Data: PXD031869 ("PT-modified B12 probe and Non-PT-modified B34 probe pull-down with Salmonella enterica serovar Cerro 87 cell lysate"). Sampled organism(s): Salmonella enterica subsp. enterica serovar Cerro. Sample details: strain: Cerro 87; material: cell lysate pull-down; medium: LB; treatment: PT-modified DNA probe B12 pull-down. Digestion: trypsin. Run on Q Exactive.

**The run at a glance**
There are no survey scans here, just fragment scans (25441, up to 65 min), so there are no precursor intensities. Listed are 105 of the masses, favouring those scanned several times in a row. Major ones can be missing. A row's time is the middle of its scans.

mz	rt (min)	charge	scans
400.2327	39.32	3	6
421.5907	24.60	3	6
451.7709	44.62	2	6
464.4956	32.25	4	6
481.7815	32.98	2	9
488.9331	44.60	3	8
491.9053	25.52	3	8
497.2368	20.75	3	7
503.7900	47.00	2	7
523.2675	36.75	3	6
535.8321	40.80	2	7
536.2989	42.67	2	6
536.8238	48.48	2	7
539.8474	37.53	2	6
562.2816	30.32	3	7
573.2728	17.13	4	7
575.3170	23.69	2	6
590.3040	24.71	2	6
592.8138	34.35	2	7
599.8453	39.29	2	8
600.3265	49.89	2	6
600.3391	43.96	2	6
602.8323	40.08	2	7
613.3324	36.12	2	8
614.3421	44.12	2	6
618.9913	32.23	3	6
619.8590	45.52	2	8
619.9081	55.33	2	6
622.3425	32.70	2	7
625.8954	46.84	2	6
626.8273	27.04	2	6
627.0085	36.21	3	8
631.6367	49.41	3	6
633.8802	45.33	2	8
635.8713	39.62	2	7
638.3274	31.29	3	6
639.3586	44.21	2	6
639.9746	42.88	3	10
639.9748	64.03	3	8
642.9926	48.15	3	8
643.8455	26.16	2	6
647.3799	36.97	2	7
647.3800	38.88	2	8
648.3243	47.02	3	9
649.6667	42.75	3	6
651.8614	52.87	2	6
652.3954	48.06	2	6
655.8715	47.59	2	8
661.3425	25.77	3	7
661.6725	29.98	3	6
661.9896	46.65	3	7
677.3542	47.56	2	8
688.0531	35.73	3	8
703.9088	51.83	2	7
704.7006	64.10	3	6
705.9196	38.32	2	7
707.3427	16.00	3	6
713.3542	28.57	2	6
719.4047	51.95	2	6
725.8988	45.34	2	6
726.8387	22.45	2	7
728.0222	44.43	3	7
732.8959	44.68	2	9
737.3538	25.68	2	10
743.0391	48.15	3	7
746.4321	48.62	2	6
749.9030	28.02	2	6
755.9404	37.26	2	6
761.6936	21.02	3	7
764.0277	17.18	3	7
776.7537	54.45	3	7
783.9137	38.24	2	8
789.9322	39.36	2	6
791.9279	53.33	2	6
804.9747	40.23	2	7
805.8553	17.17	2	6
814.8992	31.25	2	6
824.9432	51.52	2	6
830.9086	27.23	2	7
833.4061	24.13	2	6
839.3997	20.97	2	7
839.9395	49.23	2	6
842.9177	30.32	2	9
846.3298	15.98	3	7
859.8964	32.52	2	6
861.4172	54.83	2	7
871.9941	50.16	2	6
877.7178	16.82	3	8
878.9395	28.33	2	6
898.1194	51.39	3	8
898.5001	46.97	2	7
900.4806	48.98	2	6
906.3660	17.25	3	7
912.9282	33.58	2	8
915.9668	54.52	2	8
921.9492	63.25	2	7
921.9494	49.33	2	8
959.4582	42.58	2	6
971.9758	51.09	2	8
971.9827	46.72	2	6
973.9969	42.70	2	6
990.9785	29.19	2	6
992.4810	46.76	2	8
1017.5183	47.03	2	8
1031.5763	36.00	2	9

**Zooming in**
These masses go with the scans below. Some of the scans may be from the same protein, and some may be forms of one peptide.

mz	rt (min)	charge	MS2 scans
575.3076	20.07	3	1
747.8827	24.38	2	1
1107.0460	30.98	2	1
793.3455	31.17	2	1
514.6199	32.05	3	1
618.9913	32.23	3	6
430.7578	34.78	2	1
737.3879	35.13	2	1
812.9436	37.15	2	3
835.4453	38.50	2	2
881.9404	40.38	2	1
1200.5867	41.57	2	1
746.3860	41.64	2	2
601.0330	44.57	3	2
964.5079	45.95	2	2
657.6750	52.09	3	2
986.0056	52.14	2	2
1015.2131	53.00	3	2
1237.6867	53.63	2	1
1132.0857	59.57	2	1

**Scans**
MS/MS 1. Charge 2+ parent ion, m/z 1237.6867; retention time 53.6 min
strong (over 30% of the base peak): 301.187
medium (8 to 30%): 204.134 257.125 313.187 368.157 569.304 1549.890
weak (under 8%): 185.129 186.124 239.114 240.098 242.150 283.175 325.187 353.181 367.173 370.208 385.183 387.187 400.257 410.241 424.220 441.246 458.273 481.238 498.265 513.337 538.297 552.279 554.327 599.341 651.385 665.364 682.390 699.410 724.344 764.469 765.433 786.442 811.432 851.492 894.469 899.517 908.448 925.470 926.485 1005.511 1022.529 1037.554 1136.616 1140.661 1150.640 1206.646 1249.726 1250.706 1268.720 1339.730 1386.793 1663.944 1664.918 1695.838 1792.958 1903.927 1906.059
Candidate sequences:
* AIQQQIENPLAQQILSGELVPGK - confident, 99%
Source protein: Chaperone protein ClpB (clpB, Q7CQ01)
Assigned peaks:
b2 185.129
y2-H2O 186.124
y2 204.134
internal IQ 242.150
internal QQ 257.125
y3-H2O 283.175
y3 301.187
b3 313.187
internal NPL 325.187
internal IQQ 370.208
internal QQQ 385.183
internal LSGE 387.187
y4 400.257
internal PLAQ 410.241
b4-NH3 424.220
b4 441.246
internal IQQQ 498.265
y5 513.337
internal PLAQQ 538.297
b5-NH3 552.279
b5 569.304
internal PLAQQI 651.385
b6-NH3 665.364
b6 682.390
y7 699.410
y8 786.442
b7 811.432
y9 899.517
b8-NH3 908.448
b8 925.470
b9-NH3 1005.511
b9 1022.529
y21-H2O^2 1136.616
y11 1140.661
b11 1206.646
y12-H2O 1250.706
y12 1268.720
y15 1549.890
y16 1663.944
y17 1792.958
y18 1906.059

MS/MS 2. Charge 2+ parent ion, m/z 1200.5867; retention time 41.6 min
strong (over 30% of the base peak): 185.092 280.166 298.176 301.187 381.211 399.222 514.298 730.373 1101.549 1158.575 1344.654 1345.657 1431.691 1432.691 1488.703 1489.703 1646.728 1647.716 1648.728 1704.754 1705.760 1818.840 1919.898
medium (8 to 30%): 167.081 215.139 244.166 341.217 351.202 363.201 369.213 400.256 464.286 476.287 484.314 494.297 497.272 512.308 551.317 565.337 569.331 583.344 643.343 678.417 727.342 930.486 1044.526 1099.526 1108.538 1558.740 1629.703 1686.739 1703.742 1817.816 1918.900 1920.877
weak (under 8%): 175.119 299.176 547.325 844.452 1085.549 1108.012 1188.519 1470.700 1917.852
Candidate sequences: no confident match

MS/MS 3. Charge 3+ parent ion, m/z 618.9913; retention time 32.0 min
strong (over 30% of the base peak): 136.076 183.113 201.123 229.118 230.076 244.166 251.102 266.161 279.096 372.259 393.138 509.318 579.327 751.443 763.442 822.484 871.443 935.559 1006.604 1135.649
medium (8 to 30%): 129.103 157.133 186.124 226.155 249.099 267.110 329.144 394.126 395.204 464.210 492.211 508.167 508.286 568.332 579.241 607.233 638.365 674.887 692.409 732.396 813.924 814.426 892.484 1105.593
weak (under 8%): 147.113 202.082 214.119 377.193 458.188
Candidate sequences: unidentified

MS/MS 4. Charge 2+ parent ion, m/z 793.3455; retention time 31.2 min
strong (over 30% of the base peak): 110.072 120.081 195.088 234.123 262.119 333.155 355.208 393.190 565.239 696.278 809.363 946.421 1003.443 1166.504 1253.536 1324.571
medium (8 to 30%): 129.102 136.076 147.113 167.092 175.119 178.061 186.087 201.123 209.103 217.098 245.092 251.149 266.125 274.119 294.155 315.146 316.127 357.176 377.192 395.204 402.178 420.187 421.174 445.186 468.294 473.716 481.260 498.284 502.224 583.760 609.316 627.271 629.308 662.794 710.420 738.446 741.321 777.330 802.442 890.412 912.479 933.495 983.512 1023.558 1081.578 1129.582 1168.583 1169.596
Candidate sequences:
* NFASYGHLMGDMSR - confident, 99%
Source protein: Selenide, water dikinase (selD, Q8ZPV5)
Assigned peaks:
immonium H 110.072
immonium F 120.081
immonium Y 136.076
internal GH-CO 167.092
y1 175.119
internal GH 195.088
a2 234.123
b2-NH3 245.092
internal HL 251.149
b2 262.119
b3-H2O 315.146
b3-NH3 316.127
b3 333.155
y3 393.190
b4-H2O 402.178
b4 420.187
y8^2 473.716
y9^2 502.224
y5 565.239
y10^2 583.760
y11^2 627.271
y12^2 662.794
y6 696.278
b7 777.330
y7 809.363
b8 890.412
y8 946.421
y9 1003.443
y10 1166.504
y11 1253.536
Probably co-isolated: VMIHQPLGGFQGQASDIEIHAK, 3+, precursor 792.74. Ions: y1 147.113, y3 355.208, y4 468.294, b4 481.260, b5 609.316, y6 710.420, y8 912.479, b9 933.495, y9 983.512

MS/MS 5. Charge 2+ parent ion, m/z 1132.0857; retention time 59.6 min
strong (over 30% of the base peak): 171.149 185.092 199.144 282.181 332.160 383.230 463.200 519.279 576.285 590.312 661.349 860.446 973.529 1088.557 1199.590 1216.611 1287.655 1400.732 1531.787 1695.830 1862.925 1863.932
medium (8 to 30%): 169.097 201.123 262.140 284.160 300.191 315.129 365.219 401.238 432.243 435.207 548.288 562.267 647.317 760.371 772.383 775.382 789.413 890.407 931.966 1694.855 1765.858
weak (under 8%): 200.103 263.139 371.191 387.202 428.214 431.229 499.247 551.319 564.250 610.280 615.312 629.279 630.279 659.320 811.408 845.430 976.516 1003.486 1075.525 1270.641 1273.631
Candidate sequences:
* VVTTPAYMLAQDIAQAASGIDK - confident, 99%
Source protein: Glyoxalase (elbB, A0A2T9Q7I6)
Assigned peaks:
internal PA 169.097
a2 171.149
b2 199.144
internal AQ 200.103
internal VT 201.123
y2 262.140
b3-H2O 282.181
b3 300.191
internal AQD 315.129
internal PAY 332.160
internal TTPA 371.191
b4-H2O 383.230
b4 401.238
internal LAQD 428.214
y4 432.243
internal PAYM 463.200
y5 519.279
b6-H2O 551.319
internal PAYML 576.285
y6 590.312
internal PAYMLA 647.317
y7 661.349
y8-NH3 772.383
y8 789.413
b8-H2O 845.430
y9 860.446
y18^2 931.966
y10 973.529
b9 976.516
y11 1088.557
y12-NH3 1199.590
y12 1216.611
y13-NH3 1270.641
b12-NH3 1273.631
y13 1287.655
y14 1400.732
y15 1531.787
y16 1694.855
y17 1765.858
y18 1862.925
y18 M+1 1863.932

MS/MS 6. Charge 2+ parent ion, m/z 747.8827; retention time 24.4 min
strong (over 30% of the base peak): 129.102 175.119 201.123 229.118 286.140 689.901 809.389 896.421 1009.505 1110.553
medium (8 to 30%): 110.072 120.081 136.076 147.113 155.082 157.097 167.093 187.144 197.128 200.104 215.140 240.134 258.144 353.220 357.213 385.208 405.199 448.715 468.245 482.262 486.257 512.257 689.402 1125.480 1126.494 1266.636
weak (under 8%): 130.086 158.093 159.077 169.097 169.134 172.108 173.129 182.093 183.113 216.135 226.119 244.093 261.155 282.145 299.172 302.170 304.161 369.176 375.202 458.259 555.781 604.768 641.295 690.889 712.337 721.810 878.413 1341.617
Candidate sequences:
* DLGVTLSPAEHAER - confident, 99%
Source protein: Orotidine 5'-phosphate decarboxylase (pyrF, P07691)
Assigned peaks:
immonium H 110.072
internal GV-CO 129.102
internal GV 157.097
y1-NH3 158.093
internal PA 169.097
y1 175.119
internal TL-CO 187.144
internal TL-H2O 197.128
a2 201.123
internal TL 215.140
b2 229.118
a3 258.144
b3 286.140
internal TLS 302.170
y2 304.161
a4 357.213
y3 375.202
b4 385.208
y7^2 405.199
y8^2 448.715
a5 458.259
b5-H2O 468.245
b5 486.257
y4 512.257
y10^2 555.781
y5 641.295
y6 712.337
y7 809.389
y8-H2O 878.413
y8 896.421
y9 1009.505
y10 1110.553
y12 1266.636

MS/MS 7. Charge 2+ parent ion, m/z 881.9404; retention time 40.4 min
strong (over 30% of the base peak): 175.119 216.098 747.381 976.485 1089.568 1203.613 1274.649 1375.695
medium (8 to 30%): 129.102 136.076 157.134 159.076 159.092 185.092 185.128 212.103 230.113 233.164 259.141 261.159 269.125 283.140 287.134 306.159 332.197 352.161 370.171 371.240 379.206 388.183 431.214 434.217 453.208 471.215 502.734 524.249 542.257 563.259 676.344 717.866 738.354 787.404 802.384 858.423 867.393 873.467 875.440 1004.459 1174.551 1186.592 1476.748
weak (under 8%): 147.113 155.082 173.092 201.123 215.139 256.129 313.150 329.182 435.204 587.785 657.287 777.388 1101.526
Candidate sequences:
* SAGATTANITQAIEQMR - confident, 99%
Source protein: Chaperone protein ClpB (clpB, Q7CQ01)
Assigned peaks:
internal AT-H2O 155.082
internal AI-CO 157.134
b2 159.076
internal AT 173.092
y1 175.119
internal AI 185.128
internal TQ-H2O 212.103
internal IT 215.139
b3 216.098
internal TQ 230.113
a4 259.141
b4-H2O 269.125
b4 287.134
y2 306.159
internal NIT 329.182
b5-H2O 370.171
b5 388.183
y3 434.217
b6-H2O 471.215
b7-H2O 542.257
y4 563.259
b8-NH3 657.287
y5 676.344
y6 747.381
y7 875.440
y8 976.485
y9 1089.568
y10-NH3 1186.592
y10 1203.613
y11 1274.649
y12 1375.695
y13 1476.748

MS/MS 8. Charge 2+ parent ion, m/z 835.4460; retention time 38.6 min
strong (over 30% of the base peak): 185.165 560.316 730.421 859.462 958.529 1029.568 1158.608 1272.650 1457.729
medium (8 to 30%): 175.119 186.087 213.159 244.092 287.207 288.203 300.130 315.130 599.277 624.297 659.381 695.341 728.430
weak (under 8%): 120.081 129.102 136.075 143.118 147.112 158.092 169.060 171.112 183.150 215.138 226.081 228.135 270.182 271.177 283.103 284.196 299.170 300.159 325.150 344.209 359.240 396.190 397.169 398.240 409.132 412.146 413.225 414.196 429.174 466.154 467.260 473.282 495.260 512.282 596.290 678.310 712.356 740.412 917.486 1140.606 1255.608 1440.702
Candidate sequences:
* VIGQNEAVEAVSNAIR - confident, 99%
Source protein: Chaperone protein ClpB (clpB, Q7CQ01)
Assigned peaks:
internal IG-CO 143.118
y1-NH3 158.092
internal IG 171.112
y1 175.119
a2 185.165
internal GQ 186.087
b2 213.159
internal NE-H2O 226.081
internal NE 244.092
b3 270.182
y2-NH3 271.177
y2 288.203
internal IGQ 299.170
internal GQN 300.130
internal NEA 315.130
y3 359.240
b4 398.240
internal NEAV 414.196
internal GQNE 429.174
y4 473.282
b5-NH3 495.260
b5 512.282
y5 560.316
b6-NH3 624.297
y6 659.381
b7-NH3 695.341
b7 712.356
y7 730.421
y8 859.462
y9 958.529
y10 1029.568
y11-H2O 1140.606
y11 1158.608
y12 1272.650
y14-NH3 1440.702
y14 1457.729

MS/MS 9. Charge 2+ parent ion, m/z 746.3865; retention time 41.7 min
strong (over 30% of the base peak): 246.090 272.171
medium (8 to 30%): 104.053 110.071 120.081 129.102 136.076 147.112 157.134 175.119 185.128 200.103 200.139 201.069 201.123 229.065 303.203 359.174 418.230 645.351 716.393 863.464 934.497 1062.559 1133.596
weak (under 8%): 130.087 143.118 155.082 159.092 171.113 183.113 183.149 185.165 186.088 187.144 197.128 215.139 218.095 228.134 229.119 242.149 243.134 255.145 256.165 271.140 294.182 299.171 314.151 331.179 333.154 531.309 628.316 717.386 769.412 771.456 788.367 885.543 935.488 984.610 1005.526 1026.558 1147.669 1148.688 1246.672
Candidate sequences:
* MNIAGAAFANIDGVK - confident, 99%
Source protein: a variant or close relative of Selenide, water dikinase (selD, Q8ZPV5)
Assigned peaks:
immonium M 104.053
immonium F 120.081
y1-H2O 129.102
y1-NH3 130.087
y1 147.112
internal IA-CO 157.134
internal IA 185.128
internal AN 186.088
internal AGA 200.103
internal NI-CO 200.139
internal ID-CO 201.123
a2 218.095
internal NI 228.134
b2-NH3 229.065
internal ID 229.119
internal IAG 242.149
b2 246.090
internal AGAA 271.140
internal NIA 299.171
y3 303.203
a3 331.179
internal FAN 333.154
b3 359.174
y4 418.230
y5 531.309
y6 645.351
y7 716.393
y8 863.464
y9 934.497
y10 1005.526
y11 1062.559
y12 1133.596
y13 1246.672

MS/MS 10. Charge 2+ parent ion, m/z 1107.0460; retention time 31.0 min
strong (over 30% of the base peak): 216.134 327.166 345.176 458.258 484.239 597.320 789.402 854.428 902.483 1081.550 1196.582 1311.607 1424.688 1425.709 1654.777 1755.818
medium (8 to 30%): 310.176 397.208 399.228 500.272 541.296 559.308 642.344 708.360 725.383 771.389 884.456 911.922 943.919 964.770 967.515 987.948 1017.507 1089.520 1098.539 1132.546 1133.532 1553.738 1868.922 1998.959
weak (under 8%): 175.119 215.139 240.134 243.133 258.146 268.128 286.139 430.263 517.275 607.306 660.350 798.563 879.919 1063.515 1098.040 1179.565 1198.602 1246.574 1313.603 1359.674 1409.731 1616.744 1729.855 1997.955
Candidate sequences: no reliable match

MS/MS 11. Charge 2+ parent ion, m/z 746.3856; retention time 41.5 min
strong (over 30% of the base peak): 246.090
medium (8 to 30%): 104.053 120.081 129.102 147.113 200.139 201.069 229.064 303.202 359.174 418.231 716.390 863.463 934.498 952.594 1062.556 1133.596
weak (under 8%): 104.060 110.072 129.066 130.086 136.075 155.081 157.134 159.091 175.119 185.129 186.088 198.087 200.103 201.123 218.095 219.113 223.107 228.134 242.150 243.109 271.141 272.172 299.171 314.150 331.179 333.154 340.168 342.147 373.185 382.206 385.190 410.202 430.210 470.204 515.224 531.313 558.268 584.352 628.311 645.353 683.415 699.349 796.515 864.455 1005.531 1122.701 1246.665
The same precursor as scan 9 and at about the same time. Shared peaks include scan 9's y6, y7, y8, y9, y10, y11, y12 and y13.
Candidate sequences:
* MNIAGAAFANIDGVK - confident, 99%
Source protein: a variant or close relative of Selenide, water dikinase (selD, Q8ZPV5)
Assigned peaks:
immonium M 104.053
immonium F 120.081
internal AG 129.066
y1-H2O 129.102
y1-NH3 130.086
y1 147.113
internal IA-CO 157.134
internal IA 185.129
internal AN 186.088
internal AGA 200.103
internal NI-CO 200.139
a2 218.095
internal AF 219.113
internal NI 228.134
b2-NH3 229.064
internal IAG 242.150
b2 246.090
internal AGAA 271.141
internal NIA 299.171
y3 303.202
a3 331.179
internal FAN 333.154
b3-NH3 342.147
b3 359.174
y4 418.231
b4 430.210
b5-NH3 470.204
y5 531.313
b6 558.268
y6 645.353
y7 716.390
y8 863.463
y9 934.498
y10 1005.531
y11 1062.556
y12 1133.596
y13 1246.665

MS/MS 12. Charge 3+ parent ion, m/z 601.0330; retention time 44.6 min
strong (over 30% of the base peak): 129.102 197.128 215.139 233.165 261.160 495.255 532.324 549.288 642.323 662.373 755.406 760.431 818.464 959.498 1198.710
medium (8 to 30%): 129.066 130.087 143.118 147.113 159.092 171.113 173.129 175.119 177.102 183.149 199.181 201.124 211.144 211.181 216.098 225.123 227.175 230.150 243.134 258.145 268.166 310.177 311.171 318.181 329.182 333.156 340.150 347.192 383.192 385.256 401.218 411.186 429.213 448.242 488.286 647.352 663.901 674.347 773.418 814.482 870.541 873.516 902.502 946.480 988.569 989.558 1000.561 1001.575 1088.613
Candidate sequences:
* LFLTKPLGIGVLTTAEK - confident, 99%
Source protein: Selenide, water dikinase (selD, Q8ZPV5)
Assigned peaks:
y1-H2O 129.102
y1-NH3 130.087
y1 147.113
a2 233.165
y2-H2O 258.145
b2 261.160
internal PLG 268.166
y3-H2O 329.182
y3 347.192
y8-NH3^2 401.218
y4 448.242
y5 549.288
y6 662.373
y13^2 663.901
y8 818.464
b8 870.541
y10 988.569
y12 1198.710
Probably co-isolated: EIGFLFGQYK, 2+, precursor 601.32. Ions: b2 243.134, y2 310.177, y4 495.255, y5 642.323, y6 755.406, y8 959.498

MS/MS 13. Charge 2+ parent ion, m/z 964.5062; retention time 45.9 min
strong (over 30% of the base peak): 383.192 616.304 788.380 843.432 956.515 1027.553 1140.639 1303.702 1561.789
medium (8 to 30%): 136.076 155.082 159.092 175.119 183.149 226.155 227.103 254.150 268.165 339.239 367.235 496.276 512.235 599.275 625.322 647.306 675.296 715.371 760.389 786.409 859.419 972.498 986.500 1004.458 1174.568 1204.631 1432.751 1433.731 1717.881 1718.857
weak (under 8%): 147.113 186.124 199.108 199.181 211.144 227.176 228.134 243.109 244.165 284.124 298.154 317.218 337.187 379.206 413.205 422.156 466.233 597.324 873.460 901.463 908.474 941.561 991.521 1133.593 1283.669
Candidate sequences:
* LPGVEEYIALGAVPGGTER - confident, 99%
Source protein: Selenide, water dikinase (selD, Q8ZPV5)
Assigned peaks:
immonium Y 136.076
internal PG 155.082
y1 175.119
a2 183.149
b2 211.144
internal GAV 228.134
internal PGV 254.150
b3 268.165
a4 339.239
b4 367.235
internal PGVE 383.192
internal EEY 422.156
b5 496.276
internal PGVEE 512.235
a6 597.324
y6-NH3 599.275
y6 616.304
b6 625.322
internal PGVEEY 675.296
y7 715.371
a7 760.389
y8 786.409
b7 788.380
y9 843.432
b8 901.463
y10 956.515
b9 972.498
y11 1027.553
y12 1140.639
y13 1303.702
y14 1432.751
y15 1561.789
y17 1717.881

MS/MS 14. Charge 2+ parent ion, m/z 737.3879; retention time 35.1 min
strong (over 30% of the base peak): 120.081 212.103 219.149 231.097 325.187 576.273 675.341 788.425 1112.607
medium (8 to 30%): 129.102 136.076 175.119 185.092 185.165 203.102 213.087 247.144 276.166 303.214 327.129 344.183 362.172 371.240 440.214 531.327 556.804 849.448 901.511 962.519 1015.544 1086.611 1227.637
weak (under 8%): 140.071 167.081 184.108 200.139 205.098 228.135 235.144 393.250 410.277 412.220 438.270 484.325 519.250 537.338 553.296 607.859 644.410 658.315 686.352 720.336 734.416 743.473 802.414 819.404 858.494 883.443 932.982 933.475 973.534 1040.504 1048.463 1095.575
Candidate sequences:
* FVDPNLLVGNETR - confident, 99%
Source protein: Selenide, water dikinase (selD, Q8ZPV5)
Assigned peaks:
immonium F 120.081
y1 175.119
internal PN-CO 184.108
internal DP-CO 185.092
internal NL-CO 200.139
internal PN 212.103
internal DP 213.087
a2 219.149
internal NL 228.135
b2 247.144
y2 276.166
internal PNL 325.187
internal DPN 327.129
b3 362.172
internal PNLL 438.270
internal DPNL 440.214
y4 519.250
internal PNLLV 537.338
y10^2 556.804
y5 576.273
y6-NH3 658.315
y6 675.341
b6 686.352
y7 788.425
y8 901.511
y9 1015.544
y10-NH3 1095.575
y10 1112.607
y11 1227.637
Probably co-isolated: TEIVYSADDKLDDVILDRK, 3+, precursor 736.72. Ions: b2 231.097, y2 303.214, b3 344.183, y4 531.327, y5 644.410, y6 743.473, y8 973.534, y9 1086.611

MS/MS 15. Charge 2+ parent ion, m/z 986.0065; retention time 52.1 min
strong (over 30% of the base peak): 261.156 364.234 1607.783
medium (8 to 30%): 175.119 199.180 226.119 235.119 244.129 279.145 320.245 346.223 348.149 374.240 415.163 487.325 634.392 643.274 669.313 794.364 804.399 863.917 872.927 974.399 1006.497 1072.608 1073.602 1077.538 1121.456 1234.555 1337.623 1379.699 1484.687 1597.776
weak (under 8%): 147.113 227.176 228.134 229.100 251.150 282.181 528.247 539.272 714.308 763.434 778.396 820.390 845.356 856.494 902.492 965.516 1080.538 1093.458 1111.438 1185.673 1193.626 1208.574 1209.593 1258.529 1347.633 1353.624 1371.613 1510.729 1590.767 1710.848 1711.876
Candidate sequences:
* IIHPMGEIDAMEFLINK - confident, 99%
Source protein: Transcription termination factor Rho (rho, P0A295)
Assigned peaks:
y1 147.113
a2 199.180
b2 227.176
internal IN 228.134
internal PM 229.100
internal HP 235.119
y2-NH3 244.129
internal IH 251.150
y2 261.156
b3-H2O 346.223
b3 364.234
y3 374.240
internal PMGE 415.163
y4 487.325
internal PMGEI 528.247
b10^2 539.272
y5 634.392
internal PMGEID 643.274
b12^2 669.313
y6 763.434
b7 778.396
y14^2 804.399
y15-H2O^2 863.917
y15^2 872.927
y8 965.516
b9 1006.497
b10 1077.538
y9 1080.538
y10 1193.626
b11 1208.574
b12 1337.623
y12 1379.699
b13 1484.687
y13 1510.729
y14-NH3 1590.767
b14 1597.776
y14 1607.783
b15 1710.848

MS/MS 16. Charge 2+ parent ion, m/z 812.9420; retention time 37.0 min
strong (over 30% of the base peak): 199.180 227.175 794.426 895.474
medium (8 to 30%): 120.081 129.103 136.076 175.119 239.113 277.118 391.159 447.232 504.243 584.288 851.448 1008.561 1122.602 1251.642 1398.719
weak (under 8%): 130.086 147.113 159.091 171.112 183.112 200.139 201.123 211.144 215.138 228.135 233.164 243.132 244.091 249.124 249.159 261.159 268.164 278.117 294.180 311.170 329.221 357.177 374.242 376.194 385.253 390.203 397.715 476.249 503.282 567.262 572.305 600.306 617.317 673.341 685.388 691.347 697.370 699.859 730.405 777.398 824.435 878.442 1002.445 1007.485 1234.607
Candidate sequences:
* ILFENLTPLHANSR - confident, 99%
Source protein: Transcription termination factor Rho (rho, P0A295)
Assigned peaks:
immonium F 120.081
y1 175.119
a2 199.180
internal NL-CO 200.139
internal PL 211.144
internal LT 215.138
b2 227.175
internal NL 228.135
internal LF-CO 233.164
internal EN 244.091
internal FE-CO 249.124
internal LF 261.159
internal FE 277.118
internal ENL 357.177
b3 374.242
y3 376.194
internal LFE 390.203
internal FEN 391.159
y7^2 397.715
y4 447.232
b4 503.282
internal LFEN 504.243
y5-NH3 567.262
y5 584.288
b5-NH3 600.306
y11-H2O^2 617.317
y12-NH3^2 691.347
y6 697.370
y12^2 699.859
b6 730.405
y7-NH3 777.398
y7 794.426
y8-NH3 878.442
y8 895.474
y9 1008.561
y10 1122.602
y11-NH3 1234.607
y11 1251.642
y12 1398.719

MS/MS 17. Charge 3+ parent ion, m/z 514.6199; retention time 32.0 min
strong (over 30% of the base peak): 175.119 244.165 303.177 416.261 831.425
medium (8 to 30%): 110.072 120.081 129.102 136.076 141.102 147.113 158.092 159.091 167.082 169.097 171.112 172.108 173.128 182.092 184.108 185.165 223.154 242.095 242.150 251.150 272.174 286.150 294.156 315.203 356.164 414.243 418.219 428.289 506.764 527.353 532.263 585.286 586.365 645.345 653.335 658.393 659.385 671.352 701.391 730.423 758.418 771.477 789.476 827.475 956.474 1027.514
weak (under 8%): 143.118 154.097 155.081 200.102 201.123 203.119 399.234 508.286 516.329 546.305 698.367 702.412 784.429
Candidate sequences: not identified

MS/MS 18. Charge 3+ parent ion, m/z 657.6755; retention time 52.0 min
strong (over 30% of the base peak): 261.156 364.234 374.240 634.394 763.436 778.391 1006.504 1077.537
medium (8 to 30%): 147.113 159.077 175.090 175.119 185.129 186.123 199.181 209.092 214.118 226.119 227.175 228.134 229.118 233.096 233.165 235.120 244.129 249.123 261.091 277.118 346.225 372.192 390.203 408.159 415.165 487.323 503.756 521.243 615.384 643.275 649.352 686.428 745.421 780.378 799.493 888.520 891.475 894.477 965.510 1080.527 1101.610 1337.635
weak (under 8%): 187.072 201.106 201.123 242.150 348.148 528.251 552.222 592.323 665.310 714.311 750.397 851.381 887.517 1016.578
Same neutral mass as scan 15, at another charge and at about the same time. The peaks in common include that scan's b10, y1, y2, y3, y4, y5, y6 and y8.
Candidate sequences:
* IIHPMGEIDAMEFLINK - confident, 99%
Source protein: Transcription termination factor Rho (rho, P0A295)
Assigned peaks:
y1 147.113
internal GE-CO 159.077
internal GE 187.072
a2 199.181
internal ID-CO 201.123
b2 227.175
internal IN 228.134
internal ID 229.118
internal ME-CO 233.096
internal HP 235.120
y2-NH3 244.129
internal EF-CO 249.123
internal ME 261.091
y2 261.156
internal EF 277.118
b3-H2O 346.225
b3 364.234
internal EFL-H2O 372.192
y3 374.240
internal EFL 390.203
internal MEF 408.159
internal PMGE 415.165
y4 487.323
b9^2 503.756
internal MEFL 521.243
internal PMGEI 528.251
b5 592.323
y5 634.394
internal PMGEID 643.275
b6 649.352
y6-H2O 745.421
a7 750.397
y6 763.436
b7 778.391
b8 891.475
y7 894.477
y8 965.510
b9 1006.504
b10 1077.537

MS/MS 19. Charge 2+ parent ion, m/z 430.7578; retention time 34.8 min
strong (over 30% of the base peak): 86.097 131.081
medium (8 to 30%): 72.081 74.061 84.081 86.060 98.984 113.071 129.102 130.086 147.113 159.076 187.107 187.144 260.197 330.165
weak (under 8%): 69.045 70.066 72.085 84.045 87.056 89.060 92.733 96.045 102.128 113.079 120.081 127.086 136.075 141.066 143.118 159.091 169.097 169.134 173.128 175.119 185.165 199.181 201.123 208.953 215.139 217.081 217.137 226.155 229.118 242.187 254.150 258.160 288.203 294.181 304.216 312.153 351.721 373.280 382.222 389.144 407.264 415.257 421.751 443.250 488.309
Candidate sequences:
* GTLTDLLK - probable, 95%
Source protein: Chaperone protein ClpB (clpB, Q7CQ01)
Assigned peaks:
immonium T 74.061
immonium K-NH3 84.081
immonium L/I 86.097
y1-H2O 129.102
y1-NH3 130.086
a2 131.081
b2-H2O 141.066
y1 147.113
b2 159.076
internal TL-CO 187.144
internal DL-CO 201.123
internal TL 215.139
internal TD 217.081
internal DL 229.118
y2-H2O 242.187
b3-H2O 254.150
y2 260.197
internal LTD-H2O 312.153
internal LTD 330.165
y6^2 351.721
y3 373.280
parent-H2O^2 421.751
internal LTDL 443.250
y4 488.309

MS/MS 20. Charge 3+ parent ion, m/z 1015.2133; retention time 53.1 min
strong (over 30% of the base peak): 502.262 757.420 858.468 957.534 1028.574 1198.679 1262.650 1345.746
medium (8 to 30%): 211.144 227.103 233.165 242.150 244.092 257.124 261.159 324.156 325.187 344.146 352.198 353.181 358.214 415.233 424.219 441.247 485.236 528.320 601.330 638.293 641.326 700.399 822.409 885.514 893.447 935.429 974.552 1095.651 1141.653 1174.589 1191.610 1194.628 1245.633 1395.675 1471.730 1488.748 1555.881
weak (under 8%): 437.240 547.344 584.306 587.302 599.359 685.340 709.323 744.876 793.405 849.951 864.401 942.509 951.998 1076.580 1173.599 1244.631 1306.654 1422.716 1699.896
Candidate sequences:
* QAGIALAGGHSIDAPEPIFGLAVTGVVPTER - confident, 99%
Source protein: Selenide, water dikinase (selD, Q8ZPV5)
Assigned peaks:
internal PI 211.144
internal PE 227.103
internal IF-CO 233.165
internal AGI 242.150
b3 257.124
internal IF 261.159
internal PEP 324.156
b4-H2O 352.198
b4-NH3 353.181
internal PIF 358.214
internal PIFG 415.233
b5-NH3 424.219
internal PEPI 437.240
b5 441.247
y4-NH3 485.236
y4 502.262
internal PIFGL 528.320
y5-NH3 584.306
b13-H2O^2 587.302
internal PIFGLA 599.359
y5 601.330
internal PEPIFG 641.326
y6 700.399
b16^2 744.876
y7 757.420
b17^2 793.405
b18^2 849.951
y8 858.468
b20^2 951.998
y9 957.534
y10 1028.574
b12 1076.580
y11 1141.653
b13-H2O 1173.599
b13-NH3 1174.589
b13 1191.610
y12 1198.679
b14-H2O 1244.631
b14 1262.650
y13 1345.746
b16-NH3 1471.730
b16 1488.748
y15 1555.881

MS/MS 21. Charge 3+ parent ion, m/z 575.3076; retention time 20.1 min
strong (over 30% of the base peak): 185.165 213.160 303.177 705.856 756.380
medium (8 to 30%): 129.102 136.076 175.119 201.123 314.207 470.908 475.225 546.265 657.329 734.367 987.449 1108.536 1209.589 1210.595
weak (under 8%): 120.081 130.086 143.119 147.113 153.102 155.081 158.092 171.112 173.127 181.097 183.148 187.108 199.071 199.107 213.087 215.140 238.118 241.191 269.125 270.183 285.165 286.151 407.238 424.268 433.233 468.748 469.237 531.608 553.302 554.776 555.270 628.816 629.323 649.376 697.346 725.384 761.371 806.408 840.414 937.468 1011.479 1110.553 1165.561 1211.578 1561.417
Candidate sequences:
* LVTPGIRPAGSEAGDQR - confident, 99%
Source protein: Orotidine 5'-phosphate decarboxylase (pyrF, P07691)
Assigned peaks:
internal GI-CO 143.119
internal PG 155.081
y1-NH3 158.092
internal GI 171.112
internal VT-CO 173.127
y1 175.119
internal TP-H2O 181.097
a2 185.165
internal TP 199.107
internal VT 201.123
b2 213.160
y4^2 238.118
y2-H2O 285.165
y2-NH3 286.151
y2 303.177
b3 314.207
internal PGIR 424.268
y14^3 470.908
y4 475.225
y5 546.265
y12^2 628.816
y12^2 M+1 629.323
y13^2 657.329
y14-NH3^2 697.346
y14^2 705.856
y15^2 756.380
y10 987.449

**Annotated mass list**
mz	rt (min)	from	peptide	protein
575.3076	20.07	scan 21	LVTPGIRPAGSEAGDQR	pyrF
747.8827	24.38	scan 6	DLGVTLSPAEHAER	pyrF
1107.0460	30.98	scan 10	unlabelled	-
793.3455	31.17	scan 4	NFASYGHLMGDMSR	selD
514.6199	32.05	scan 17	unlabelled	-
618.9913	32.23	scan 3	unlabelled	-
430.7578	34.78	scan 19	GTLTDLLK	clpB
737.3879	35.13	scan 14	FVDPNLLVGNETR	selD
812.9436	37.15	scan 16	ILFENLTPLHANSR	rho
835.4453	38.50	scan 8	VIGQNEAVEAVSNAIR	clpB
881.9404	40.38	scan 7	SAGATTANITQAIEQMR	clpB
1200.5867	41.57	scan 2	unlabelled	-
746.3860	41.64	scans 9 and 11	MNIAGAAFANIDGVK	a variant or close relative of selD
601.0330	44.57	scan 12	LFLTKPLGIGVLTTAEK	selD
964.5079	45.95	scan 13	LPGVEEYIALGAVPGGTER	selD
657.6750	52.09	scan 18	IIHPMGEIDAMEFLINK	rho
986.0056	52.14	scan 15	IIHPMGEIDAMEFLINK	rho
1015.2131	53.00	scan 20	QAGIALAGGHSIDAPEPIFGLAVTGVVPTER	selD
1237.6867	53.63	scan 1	AIQQQIENPLAQQILSGELVPGK	clpB
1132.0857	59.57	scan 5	VVTTPAYMLAQDIAQAASGIDK	elbB

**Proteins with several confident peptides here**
- Scans 1, 7, 8 and 19: 4 peptides of Chaperone protein ClpB (clpB, Q7CQ01). These scans cover residues 120-144, 570-585 and 820-842 of its 857 residues.
- Scans 4, 9, 11, 12, 13, 14 and 20: 6 peptides of Selenide, water dikinase (selD, Q8ZPV5) or of its close relatives.
- Scans 6 and 21: 2 peptides of Orotidine 5'-phosphate decarboxylase (pyrF, P07691). These scans cover residues 140-153 and 186-202 of its 245 residues.
- Scans 15, 16 and 18: 2 peptides of Transcription termination factor Rho (rho, P0A295). These scans cover residues 131-144 and 386-402 of its 419 residues.